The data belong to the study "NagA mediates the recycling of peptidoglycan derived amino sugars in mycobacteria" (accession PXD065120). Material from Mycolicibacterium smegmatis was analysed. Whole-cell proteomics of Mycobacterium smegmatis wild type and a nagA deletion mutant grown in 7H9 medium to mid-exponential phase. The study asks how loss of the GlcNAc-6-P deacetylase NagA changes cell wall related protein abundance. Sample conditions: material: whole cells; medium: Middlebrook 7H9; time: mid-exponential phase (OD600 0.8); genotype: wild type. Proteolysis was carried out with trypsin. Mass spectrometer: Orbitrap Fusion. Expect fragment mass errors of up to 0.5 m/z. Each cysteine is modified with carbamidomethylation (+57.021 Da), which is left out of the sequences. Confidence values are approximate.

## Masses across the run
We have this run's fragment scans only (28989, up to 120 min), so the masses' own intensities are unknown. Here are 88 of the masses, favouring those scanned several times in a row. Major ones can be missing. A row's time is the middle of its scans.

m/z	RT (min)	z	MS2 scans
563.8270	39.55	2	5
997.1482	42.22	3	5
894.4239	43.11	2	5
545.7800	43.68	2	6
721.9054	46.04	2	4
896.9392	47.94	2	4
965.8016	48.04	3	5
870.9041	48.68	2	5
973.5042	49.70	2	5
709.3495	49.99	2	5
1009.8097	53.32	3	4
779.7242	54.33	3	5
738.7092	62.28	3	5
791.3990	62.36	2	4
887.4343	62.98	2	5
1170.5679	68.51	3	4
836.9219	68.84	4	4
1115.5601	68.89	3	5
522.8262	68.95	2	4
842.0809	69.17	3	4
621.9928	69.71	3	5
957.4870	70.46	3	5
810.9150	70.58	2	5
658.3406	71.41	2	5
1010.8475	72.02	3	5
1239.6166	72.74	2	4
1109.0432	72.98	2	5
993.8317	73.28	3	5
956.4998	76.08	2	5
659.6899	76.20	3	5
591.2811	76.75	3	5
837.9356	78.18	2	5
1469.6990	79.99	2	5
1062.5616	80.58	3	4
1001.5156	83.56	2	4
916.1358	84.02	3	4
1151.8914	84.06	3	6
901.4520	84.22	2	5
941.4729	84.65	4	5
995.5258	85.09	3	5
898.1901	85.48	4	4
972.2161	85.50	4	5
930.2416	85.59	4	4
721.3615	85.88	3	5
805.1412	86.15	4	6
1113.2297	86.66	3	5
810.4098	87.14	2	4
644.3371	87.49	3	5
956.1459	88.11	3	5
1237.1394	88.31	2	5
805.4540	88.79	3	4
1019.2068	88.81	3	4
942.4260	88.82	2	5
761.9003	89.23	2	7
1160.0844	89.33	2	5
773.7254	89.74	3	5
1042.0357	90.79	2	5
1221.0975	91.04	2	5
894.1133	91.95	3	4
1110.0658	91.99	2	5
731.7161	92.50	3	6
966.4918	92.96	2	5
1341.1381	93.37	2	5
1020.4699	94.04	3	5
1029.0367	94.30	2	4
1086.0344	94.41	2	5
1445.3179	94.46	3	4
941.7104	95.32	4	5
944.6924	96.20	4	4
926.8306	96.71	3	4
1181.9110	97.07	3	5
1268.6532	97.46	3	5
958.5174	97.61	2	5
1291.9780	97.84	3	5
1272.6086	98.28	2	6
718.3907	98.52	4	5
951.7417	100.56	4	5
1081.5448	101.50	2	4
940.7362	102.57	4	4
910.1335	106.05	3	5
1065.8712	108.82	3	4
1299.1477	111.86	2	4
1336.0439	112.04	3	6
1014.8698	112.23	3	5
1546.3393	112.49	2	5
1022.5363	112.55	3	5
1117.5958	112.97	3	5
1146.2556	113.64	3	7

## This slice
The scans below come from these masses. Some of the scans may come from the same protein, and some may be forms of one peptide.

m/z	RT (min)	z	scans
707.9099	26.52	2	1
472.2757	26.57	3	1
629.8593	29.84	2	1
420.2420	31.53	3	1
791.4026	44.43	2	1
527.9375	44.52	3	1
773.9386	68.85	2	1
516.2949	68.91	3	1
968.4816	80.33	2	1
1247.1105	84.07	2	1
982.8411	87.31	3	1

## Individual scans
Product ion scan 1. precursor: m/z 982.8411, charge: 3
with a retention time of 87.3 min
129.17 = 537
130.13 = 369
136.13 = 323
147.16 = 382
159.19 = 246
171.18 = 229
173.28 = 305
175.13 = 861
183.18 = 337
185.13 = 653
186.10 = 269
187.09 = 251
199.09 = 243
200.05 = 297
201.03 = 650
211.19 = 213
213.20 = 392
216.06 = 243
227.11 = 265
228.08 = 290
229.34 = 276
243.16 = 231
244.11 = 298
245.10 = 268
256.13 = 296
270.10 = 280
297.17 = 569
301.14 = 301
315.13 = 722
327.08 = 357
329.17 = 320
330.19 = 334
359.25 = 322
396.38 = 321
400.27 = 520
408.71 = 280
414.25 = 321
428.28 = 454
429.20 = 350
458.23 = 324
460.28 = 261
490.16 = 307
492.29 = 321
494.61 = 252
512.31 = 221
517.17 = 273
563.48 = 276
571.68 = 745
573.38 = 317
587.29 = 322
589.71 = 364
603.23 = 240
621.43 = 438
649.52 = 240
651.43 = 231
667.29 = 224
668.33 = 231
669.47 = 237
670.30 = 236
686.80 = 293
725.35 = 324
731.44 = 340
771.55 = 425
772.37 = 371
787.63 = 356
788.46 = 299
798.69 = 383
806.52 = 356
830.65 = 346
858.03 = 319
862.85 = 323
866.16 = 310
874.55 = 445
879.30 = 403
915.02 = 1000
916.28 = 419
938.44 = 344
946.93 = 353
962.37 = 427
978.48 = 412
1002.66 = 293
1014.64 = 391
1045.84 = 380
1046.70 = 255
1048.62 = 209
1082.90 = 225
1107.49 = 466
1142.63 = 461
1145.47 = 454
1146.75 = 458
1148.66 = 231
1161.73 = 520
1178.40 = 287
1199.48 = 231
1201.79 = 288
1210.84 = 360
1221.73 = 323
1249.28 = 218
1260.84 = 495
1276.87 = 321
Peptide call: ISAGVVVDDGSDIGGGASIMGTLSGGGKEVIK
Estimated confidence: 0.90
Protein: 2,3,4,5-tetrahydropyridine-2,6-dicarboxylate N-succinyltransferase (dapD, A0R2G5)
Ions assigned: y1+ (147.16), b2+ (201.03), y2-NH3+ (243.16), a3+ (244.11), b4+ (329.17), y3+ (359.25), b5+ (428.28), y10++ (494.61), y8+ (787.63), y9+ (874.55), y30+++ or y20++ (916.28), y12+ (1145.47), y26-H2O++ (1201.79), y26++ (1210.84), y13+ (1276.87)

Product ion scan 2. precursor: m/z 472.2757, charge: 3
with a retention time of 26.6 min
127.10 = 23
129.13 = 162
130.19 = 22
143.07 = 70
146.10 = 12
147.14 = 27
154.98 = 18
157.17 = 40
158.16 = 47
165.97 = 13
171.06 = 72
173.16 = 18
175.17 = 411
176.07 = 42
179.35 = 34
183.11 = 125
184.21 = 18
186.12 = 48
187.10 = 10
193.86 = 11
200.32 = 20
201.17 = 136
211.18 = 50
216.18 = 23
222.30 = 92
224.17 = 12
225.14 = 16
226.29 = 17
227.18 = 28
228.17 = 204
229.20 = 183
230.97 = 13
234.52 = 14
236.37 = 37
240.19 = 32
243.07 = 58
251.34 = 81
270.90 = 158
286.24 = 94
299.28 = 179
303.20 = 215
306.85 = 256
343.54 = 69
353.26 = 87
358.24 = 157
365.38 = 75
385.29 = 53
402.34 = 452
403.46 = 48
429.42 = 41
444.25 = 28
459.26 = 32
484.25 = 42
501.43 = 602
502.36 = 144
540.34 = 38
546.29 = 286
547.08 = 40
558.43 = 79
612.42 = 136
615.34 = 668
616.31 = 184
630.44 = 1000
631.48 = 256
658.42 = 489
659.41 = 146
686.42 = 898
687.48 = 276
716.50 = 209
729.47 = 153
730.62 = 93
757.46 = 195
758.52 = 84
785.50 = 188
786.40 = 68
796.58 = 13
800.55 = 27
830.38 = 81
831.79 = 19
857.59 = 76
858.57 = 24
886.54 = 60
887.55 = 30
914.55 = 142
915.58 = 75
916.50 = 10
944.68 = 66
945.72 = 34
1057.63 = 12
Peptide call: RNSLSGAVEVVKR
Estimated confidence: 0.99
Protein: 2,3,4,5-tetrahydropyridine-2,6-dicarboxylate N-succinyltransferase (dapD, A0R2G5)
Ions assigned: a1+ (129.13), y1-H2O+ (157.17), y1-NH3+ (158.16), y1+ (175.17), b4++ (236.37), y4++ (251.34), y2-NH3+ (286.24), b6-H2O++ (299.28), y2+ (303.20), y10+++ (353.26), b3+ (358.24), y6++ (365.38), y3-NH3+ (385.29), y3+ (402.34), y3+ isotope (403.46), y8++ (429.42), y4+ (501.43), y4+ isotope (502.36), b5-H2O+ (540.34), b5+ (558.43), b6+ (615.34), b6+ isotope (616.31), y5+ (630.44), y5+ isotope (631.48), b7+ (686.42), b7+ isotope (687.48), y6+ (729.47), y6+ isotope (730.62), b8+ (785.50), b8+ isotope (786.40), y7+ (800.55), y8+ (857.59), y8+ isotope (858.57), b9+ (914.55), b9+ isotope (915.58), y9+ (944.68), y9+ isotope (945.72), y10+ (1057.63)

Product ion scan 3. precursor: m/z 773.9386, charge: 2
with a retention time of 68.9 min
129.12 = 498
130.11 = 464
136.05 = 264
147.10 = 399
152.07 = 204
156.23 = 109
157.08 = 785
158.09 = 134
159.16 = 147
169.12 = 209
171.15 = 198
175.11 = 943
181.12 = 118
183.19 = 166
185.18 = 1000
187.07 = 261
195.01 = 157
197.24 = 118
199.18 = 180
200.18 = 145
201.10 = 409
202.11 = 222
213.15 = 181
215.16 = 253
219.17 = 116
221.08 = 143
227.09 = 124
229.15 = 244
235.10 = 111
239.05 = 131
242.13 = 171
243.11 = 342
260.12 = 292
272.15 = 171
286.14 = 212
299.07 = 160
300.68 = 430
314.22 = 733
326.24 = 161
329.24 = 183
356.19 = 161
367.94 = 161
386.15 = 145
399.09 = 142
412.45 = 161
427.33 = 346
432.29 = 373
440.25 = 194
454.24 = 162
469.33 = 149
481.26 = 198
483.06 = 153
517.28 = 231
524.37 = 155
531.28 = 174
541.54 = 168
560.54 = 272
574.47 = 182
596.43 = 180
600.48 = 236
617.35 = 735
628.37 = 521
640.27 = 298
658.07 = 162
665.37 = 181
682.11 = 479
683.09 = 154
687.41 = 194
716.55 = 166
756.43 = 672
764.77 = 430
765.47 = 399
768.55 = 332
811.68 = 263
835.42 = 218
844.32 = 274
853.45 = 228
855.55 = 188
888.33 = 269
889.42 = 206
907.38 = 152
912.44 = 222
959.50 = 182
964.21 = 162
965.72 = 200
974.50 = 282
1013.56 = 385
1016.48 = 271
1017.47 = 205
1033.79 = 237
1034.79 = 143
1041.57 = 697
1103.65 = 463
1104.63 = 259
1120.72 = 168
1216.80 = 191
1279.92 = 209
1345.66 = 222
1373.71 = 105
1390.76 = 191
Peptide call: AIELSGASNLLFRR
Estimated confidence: 0.90
Protein: 2,3,4,5-tetrahydropyridine-2,6-dicarboxylate N-succinyltransferase (dapD, A0R2G5)
Ions assigned: a2+ or y1-H2O+ (157.08), y1+ (175.11), b2+ (185.18), a3+ (286.14), b3+ (314.22), b4+ (427.33), y4-NH3+ (574.47), y11++ (617.35), y12++ (682.11), parent-H2O++ (764.77), y9+ (1033.79), y9+ isotope (1034.79), y10+ (1120.72), b12+ or y11-NH3+ (1216.80)

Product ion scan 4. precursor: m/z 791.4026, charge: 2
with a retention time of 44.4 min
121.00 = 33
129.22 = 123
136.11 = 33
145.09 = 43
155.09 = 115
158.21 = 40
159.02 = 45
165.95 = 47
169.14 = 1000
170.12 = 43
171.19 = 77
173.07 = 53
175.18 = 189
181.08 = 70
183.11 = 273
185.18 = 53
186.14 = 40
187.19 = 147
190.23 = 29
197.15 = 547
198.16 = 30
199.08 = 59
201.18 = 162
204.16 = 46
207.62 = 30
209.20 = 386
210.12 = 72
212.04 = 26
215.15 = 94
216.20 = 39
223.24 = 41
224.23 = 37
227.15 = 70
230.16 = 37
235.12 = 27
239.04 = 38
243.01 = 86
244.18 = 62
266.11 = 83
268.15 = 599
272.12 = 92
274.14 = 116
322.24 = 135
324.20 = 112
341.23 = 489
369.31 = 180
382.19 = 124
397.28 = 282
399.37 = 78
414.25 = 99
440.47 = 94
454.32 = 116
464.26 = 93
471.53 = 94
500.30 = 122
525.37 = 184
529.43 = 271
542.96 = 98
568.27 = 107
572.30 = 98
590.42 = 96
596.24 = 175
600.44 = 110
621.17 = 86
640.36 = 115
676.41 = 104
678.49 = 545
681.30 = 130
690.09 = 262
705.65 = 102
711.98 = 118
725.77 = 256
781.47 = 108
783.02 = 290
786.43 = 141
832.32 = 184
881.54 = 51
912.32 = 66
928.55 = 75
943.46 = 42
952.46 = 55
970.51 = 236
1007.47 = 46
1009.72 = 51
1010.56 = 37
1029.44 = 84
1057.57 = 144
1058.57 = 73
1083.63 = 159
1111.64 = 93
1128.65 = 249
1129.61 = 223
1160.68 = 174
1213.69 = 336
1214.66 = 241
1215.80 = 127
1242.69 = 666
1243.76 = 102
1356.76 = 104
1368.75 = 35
Peptide call: RDGTGITLNEALHAN
Estimated confidence: 0.99
Protein: 2,3,4,5-tetrahydropyridine-2,6-dicarboxylate N-succinyltransferase (dapD, A0R2G5)
Ions assigned: a1+ (129.22), y2-NH3+ (187.19), y2+ (204.16), b2+ (272.12), y3-NH3+ (324.20), y3+ (341.23), y4+ (454.32), y5+ (525.37), a6+ (572.30), b6+ (600.44), b13++ (690.09), y8+ (881.54), b9+ (928.55), b10+ (1057.57), b10+ isotope (1058.57), b11-NH3+ (1111.64), b11+ (1128.65), b11+ isotope (1129.61)

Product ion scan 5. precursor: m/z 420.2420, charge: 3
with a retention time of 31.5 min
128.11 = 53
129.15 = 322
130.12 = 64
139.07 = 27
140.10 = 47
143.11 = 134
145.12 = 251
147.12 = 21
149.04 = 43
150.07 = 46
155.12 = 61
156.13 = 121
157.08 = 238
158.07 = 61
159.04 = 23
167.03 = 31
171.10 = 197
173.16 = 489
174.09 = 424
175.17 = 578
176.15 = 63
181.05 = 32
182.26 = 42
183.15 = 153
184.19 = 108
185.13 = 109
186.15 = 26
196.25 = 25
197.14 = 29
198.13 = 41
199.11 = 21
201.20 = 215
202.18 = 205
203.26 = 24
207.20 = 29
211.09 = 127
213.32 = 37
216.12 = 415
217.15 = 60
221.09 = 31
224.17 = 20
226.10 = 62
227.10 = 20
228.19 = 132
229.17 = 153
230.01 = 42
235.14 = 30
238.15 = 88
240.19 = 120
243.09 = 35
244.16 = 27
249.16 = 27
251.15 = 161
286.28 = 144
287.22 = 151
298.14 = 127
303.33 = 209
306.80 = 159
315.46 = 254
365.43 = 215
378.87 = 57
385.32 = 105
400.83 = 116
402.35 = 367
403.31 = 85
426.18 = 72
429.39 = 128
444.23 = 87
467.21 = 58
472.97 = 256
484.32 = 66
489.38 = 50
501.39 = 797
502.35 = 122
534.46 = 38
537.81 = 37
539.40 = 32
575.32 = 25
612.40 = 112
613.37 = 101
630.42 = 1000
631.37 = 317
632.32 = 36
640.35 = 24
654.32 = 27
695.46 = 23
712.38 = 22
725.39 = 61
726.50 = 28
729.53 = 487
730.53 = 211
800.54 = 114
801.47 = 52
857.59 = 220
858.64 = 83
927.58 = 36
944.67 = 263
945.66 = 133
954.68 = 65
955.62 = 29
Against scan 2, the neutral mass is about 156.10 Da lighter. Recurring here: scan 2's y2+, y3+, y4+, y5+, y6+, y6++, y7+ and y9+.
Peptide call: NSLSGAVEVVKR
Estimated confidence: 0.99
Protein: 2,3,4,5-tetrahydropyridine-2,6-dicarboxylate N-succinyltransferase (dapD, A0R2G5)
Ions assigned: y1+ (175.17), b2-NH3+ (185.13), y2-NH3+ (286.28), a3+ (287.22), y2+ (303.33), b7++ (315.46), y6++ (365.43), y3-NH3+ or b4-NH3+ (385.32), y7++ (400.83), y3+ (402.35), y3+ isotope (403.31), y8++ or b9++ (429.39), y9++ (472.97), y4+ (501.39), y4+ isotope (502.35), b7-NH3+ or y5-H2O+ (612.40), y5+ (630.42), y5+ isotope (631.37), y6+ (729.53), y6+ isotope (730.53), y7+ (800.54), y7+ isotope (801.47), y8+ or b9+ (857.59), y9+ (944.67), y9+ isotope (945.66)

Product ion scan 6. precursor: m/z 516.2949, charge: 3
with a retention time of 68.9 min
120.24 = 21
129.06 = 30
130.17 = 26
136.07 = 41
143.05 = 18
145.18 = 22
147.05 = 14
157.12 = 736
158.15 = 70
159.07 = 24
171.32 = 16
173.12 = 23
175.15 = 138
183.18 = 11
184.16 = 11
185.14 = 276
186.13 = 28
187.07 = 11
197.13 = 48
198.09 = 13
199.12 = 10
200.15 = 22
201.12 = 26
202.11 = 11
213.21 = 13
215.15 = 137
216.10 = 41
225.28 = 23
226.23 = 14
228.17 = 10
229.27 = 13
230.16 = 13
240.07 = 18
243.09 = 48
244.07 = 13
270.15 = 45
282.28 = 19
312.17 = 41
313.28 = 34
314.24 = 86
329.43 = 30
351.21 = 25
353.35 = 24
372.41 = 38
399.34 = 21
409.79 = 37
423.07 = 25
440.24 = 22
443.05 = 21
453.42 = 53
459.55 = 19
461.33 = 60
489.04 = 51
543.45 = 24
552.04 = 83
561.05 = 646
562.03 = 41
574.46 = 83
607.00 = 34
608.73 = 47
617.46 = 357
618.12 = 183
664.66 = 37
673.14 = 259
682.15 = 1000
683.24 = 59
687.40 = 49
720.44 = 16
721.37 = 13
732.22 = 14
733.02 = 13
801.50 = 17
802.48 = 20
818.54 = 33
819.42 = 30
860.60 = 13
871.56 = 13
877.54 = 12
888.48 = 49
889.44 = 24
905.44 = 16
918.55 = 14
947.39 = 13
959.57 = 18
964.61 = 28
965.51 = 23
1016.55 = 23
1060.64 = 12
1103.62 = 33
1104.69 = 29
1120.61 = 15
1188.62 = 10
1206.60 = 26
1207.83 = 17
Same neutral mass as scan 3, in a different charge state and at about the same time. Shared peaks include that scan's b2+, y1+, y11++ and y12++.
Peptide call: AIELSGASNLLFRR
Estimated confidence: 0.99
Protein: 2,3,4,5-tetrahydropyridine-2,6-dicarboxylate N-succinyltransferase (dapD, A0R2G5)
Ions assigned: immonium F (120.24), a2+ or y1-H2O+ (157.12), y1+ (175.15), b2+ (185.14), b3+ or y2-NH3+ (314.24), y6++ (409.79), y7++ (453.42), y3-NH3+ (461.33), y8++ (489.04), y10-H2O++ (552.04), y10++ (561.05), y4-NH3+ (574.46), y11++ (617.46), y12-H2O++ (673.14), y12++ (682.15), y6+ (818.54)

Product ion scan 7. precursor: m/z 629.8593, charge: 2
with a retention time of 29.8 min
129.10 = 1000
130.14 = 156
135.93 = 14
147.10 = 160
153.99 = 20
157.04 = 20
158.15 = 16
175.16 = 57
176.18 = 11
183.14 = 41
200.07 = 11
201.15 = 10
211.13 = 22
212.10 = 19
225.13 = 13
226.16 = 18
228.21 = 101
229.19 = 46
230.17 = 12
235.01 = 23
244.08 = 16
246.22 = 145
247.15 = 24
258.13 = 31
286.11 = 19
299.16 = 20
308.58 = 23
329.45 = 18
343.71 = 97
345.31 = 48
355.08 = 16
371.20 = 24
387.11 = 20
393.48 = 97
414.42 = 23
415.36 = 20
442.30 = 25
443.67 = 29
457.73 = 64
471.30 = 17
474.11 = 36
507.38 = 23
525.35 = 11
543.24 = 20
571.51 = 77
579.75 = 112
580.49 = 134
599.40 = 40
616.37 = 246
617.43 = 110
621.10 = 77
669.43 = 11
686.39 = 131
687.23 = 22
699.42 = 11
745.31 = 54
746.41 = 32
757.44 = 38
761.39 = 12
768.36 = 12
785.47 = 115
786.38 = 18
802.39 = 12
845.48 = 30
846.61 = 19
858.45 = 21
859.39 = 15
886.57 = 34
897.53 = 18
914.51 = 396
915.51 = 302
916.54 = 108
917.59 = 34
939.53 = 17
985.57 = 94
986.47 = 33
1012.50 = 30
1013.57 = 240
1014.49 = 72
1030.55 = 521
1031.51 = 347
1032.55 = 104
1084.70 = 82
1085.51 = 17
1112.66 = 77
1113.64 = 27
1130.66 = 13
Against scan 2, the neutral mass is about 156.10 Da lighter. Recurring here: scan 2's b7+, b8+ and b9+. Shifted by that mass: scan 2's y2+ to 147.10 (y1+ here), y3+ to 246.22 (y2+ here), y4+ to 345.31 (y3+ here).
Peptide call: RNSLSGAVEVVK
Estimated confidence: 0.98
Protein: 2,3,4,5-tetrahydropyridine-2,6-dicarboxylate N-succinyltransferase (dapD, A0R2G5)
Ions assigned: a1+ or y1-H2O+ (129.10), y1+ (147.10), y2-H2O+ (228.21), y2+ (246.22), b7++ (343.71), y3+ (345.31), b8++ (393.48), b7+ (686.39), b7+ isotope (687.23), a8+ (757.44), b8+ (785.47), b8+ isotope (786.38), a9+ (886.57), b9+ (914.51), a10+ (985.57), b10+ (1013.57), b10+ isotope (1014.49), y11-H2O+ or a11+ (1084.70), b11+ (1112.66), b11+ isotope (1113.64)

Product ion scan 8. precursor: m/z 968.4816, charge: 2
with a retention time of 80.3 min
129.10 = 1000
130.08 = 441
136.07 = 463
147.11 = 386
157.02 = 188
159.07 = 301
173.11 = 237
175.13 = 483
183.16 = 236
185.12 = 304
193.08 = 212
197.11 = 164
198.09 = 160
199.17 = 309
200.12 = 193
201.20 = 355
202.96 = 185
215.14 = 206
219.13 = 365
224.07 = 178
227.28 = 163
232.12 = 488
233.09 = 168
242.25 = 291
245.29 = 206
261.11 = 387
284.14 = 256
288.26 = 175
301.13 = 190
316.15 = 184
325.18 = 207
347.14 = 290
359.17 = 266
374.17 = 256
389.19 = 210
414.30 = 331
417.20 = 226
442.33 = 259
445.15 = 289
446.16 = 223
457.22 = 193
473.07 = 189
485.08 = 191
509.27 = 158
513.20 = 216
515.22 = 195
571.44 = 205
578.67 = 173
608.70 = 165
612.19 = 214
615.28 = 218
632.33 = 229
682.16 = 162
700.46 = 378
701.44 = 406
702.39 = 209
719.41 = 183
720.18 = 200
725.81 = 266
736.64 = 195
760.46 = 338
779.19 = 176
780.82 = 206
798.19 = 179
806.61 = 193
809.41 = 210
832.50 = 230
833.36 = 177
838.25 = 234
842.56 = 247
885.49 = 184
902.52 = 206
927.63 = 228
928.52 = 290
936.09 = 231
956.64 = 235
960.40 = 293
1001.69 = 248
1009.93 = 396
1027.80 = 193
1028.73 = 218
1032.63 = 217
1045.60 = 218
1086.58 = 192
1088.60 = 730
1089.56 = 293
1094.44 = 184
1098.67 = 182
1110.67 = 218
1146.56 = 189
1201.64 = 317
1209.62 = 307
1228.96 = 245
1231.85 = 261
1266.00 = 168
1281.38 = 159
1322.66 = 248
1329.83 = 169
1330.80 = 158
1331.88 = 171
Peptide call: FASTAEQLGAQSLWVGDR
Estimated confidence: 0.98
Protein: Hydride transferase 1 (MSMEG_3609, A0QYC5)
Ions assigned: immonium W (159.07), y1+ (175.13), b2-H2O+ (201.20), b2+ (219.13), y3+ (347.14), b4-H2O+ (389.19), y5-NH3+ (615.28), y5+ (632.33), y7+ (832.50), y8+ (960.40), b11-H2O+ (1086.58), y10+ (1088.60), y10+ isotope (1089.56), y11+ (1201.64), y12+ (1329.83), y12+ isotope (1330.80)

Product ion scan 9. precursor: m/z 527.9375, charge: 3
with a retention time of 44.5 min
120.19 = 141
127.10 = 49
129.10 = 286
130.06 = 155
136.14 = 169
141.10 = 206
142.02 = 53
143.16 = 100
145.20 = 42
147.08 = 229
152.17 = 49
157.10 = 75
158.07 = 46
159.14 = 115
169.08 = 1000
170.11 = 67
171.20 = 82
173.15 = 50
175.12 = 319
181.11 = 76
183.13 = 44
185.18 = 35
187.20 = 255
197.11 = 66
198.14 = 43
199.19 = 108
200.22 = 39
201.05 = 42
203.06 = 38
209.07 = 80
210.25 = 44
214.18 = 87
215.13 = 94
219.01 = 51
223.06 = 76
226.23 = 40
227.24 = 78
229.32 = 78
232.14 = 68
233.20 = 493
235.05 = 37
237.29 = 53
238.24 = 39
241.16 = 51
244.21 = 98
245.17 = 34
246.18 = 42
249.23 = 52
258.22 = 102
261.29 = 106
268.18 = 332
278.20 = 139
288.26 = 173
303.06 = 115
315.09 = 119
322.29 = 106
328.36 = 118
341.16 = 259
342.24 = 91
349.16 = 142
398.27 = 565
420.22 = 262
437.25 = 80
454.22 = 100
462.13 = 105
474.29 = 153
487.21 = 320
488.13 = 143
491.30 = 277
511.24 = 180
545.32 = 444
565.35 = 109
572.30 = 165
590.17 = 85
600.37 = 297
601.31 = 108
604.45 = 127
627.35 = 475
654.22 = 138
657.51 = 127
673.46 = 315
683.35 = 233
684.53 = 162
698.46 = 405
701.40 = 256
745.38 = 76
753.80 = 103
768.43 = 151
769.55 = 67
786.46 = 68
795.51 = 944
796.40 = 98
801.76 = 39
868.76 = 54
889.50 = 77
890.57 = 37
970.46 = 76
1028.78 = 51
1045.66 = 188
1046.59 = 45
The same neutral mass as scan 4, at another charge and at about the same time. Shared peaks include that scan's b6+, y3+ and y4+.
Peptide call: RDGTGITLNEALHAN
Estimated confidence: 0.99
Protein: 2,3,4,5-tetrahydropyridine-2,6-dicarboxylate N-succinyltransferase (dapD, A0R2G5)
Ions assigned: a1+ (129.10), y3++ (171.20), a2+ or b5++ (244.21), y3+ (341.16), y4-NH3+ (437.25), y4+ (454.22), b5+ (487.21), b5+ isotope (488.13), b6+ (600.37), b6+ isotope (601.31), y12++ (627.35), y6+ (654.22), b7-H2O+ (683.35), b7+ (701.40), y7+ (768.43), y7+ isotope (769.55)

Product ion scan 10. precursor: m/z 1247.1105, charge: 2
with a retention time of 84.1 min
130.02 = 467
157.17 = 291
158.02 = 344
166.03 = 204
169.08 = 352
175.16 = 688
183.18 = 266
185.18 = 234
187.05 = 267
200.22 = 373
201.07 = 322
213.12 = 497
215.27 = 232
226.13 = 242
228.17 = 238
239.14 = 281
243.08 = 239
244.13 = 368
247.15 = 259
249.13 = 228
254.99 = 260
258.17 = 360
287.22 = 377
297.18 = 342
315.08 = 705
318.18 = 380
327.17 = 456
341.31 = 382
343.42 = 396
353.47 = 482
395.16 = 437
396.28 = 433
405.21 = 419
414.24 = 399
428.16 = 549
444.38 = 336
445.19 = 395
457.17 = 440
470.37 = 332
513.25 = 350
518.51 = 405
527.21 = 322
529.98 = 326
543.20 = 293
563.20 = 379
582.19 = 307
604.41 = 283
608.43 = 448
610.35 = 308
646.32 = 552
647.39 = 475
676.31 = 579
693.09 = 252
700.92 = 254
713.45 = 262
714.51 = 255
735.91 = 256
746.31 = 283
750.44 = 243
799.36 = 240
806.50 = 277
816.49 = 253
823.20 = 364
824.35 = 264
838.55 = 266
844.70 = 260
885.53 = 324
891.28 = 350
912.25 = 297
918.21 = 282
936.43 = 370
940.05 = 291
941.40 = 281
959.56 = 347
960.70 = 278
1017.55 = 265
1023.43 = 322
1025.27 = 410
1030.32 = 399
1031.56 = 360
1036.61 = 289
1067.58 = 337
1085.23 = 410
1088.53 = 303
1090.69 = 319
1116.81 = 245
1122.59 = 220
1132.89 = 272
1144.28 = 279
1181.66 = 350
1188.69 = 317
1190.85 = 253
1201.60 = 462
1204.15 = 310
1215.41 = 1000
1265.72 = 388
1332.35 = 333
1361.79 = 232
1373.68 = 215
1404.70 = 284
Peptide call: ISAGVVVDDGSDIGGGASIM[+15.9949]GTLSGGGK
Estimated confidence: 0.90
Protein: 2,3,4,5-tetrahydropyridine-2,6-dicarboxylate N-succinyltransferase (dapD, A0R2G5)
Ions assigned: b2-H2O+ (183.18), y2-NH3+ (187.05), y3-H2O+ (243.08), a3+ (244.13), y4+ (318.18), y5+ (405.21), b5+ (428.16), y6+ (518.51), b6+ (527.21), b7-H2O+ (608.43), y8+ (676.31), a8+ (713.45), y9+ (823.20), b9-H2O+ (838.55), y10+ (936.43), y11+ (1023.43), y27++ (1190.85), y15+ (1265.72)

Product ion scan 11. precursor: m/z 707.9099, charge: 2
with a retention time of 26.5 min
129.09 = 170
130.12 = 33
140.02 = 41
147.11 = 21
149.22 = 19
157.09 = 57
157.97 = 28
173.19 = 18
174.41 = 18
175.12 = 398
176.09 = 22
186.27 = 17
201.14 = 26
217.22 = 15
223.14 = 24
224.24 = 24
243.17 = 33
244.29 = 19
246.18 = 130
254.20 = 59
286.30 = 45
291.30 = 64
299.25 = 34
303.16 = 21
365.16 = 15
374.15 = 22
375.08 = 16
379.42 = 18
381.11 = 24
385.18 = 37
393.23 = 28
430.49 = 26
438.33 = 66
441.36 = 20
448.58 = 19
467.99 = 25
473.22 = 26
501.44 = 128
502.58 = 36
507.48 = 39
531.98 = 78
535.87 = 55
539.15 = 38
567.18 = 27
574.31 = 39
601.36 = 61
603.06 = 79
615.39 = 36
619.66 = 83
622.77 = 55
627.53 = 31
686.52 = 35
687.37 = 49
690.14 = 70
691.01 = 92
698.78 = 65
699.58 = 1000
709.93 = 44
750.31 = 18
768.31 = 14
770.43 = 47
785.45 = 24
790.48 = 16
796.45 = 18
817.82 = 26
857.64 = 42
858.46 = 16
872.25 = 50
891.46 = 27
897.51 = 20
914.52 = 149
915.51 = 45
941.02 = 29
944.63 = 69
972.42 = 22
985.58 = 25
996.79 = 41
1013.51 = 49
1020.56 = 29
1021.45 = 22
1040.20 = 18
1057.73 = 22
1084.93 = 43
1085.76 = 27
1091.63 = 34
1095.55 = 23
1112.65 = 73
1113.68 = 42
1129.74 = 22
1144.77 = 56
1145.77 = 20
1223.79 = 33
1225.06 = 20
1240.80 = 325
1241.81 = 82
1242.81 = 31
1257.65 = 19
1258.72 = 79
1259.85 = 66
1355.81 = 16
The same neutral mass as scan 2, in a different charge state and at about the same time. The peaks in common include scan 2's b7+, b8+, b9+, y1+, y4+, y8+, y9+ and y10+.
Peptide call: RNSLSGAVEVVKR
Estimated confidence: 0.99
Protein: 2,3,4,5-tetrahydropyridine-2,6-dicarboxylate N-succinyltransferase (dapD, A0R2G5)
Ions assigned: a1+ (129.09), y1+ (175.12), a2+ (243.17), b2-NH3+ (254.20), y2-NH3+ (286.30), y4+ (501.44), y4+ isotope (502.58), b6+ (615.39), b7+ (686.52), b8+ (785.45), y8+ (857.64), y8+ isotope (858.46), b9-NH3+ (897.51), b9+ (914.52), b9+ isotope (915.51), y9+ (944.63), a10+ (985.58), b10+ (1013.51), y10+ (1057.73), b11-NH3+ (1095.55), b11+ (1112.65), b11+ isotope (1113.68), y11+ (1144.77), y11+ isotope (1145.77), b12-NH3+ (1223.79), b12+ (1240.80), b12+ isotope (1241.81), y12+ (1258.72), y12+ isotope (1259.85)

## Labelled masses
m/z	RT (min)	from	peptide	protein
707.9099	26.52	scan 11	RNSLSGAVEVVKR	dapD
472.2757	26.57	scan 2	RNSLSGAVEVVKR	dapD
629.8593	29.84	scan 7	RNSLSGAVEVVK	dapD
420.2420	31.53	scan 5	NSLSGAVEVVKR	dapD
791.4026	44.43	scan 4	RDGTGITLNEALHAN	dapD
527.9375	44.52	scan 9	RDGTGITLNEALHAN	dapD
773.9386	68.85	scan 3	AIELSGASNLLFRR	dapD
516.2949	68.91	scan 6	AIELSGASNLLFRR	dapD
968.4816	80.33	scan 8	FASTAEQLGAQSLWVGDR	Hydride transferase 1 (A0QYC5)
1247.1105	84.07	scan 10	ISAGVVVDDGSDIGGGASIM[+15.9949]GTLSGGGK	dapD
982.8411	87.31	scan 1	ISAGVVVDDGSDIGGGASIMGTLSGGGKEVIK	dapD

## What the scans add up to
- Scans 1, 2, 3, 4, 5, 6, 7, 9, 10 and 11: 7 peptides of 2,3,4,5-tetrahydropyridine-2,6-dicarboxylate N-succinyltransferase (dapD, A0R2G5). These scans cover residues 199-230 and 275-314 of its 314 residues.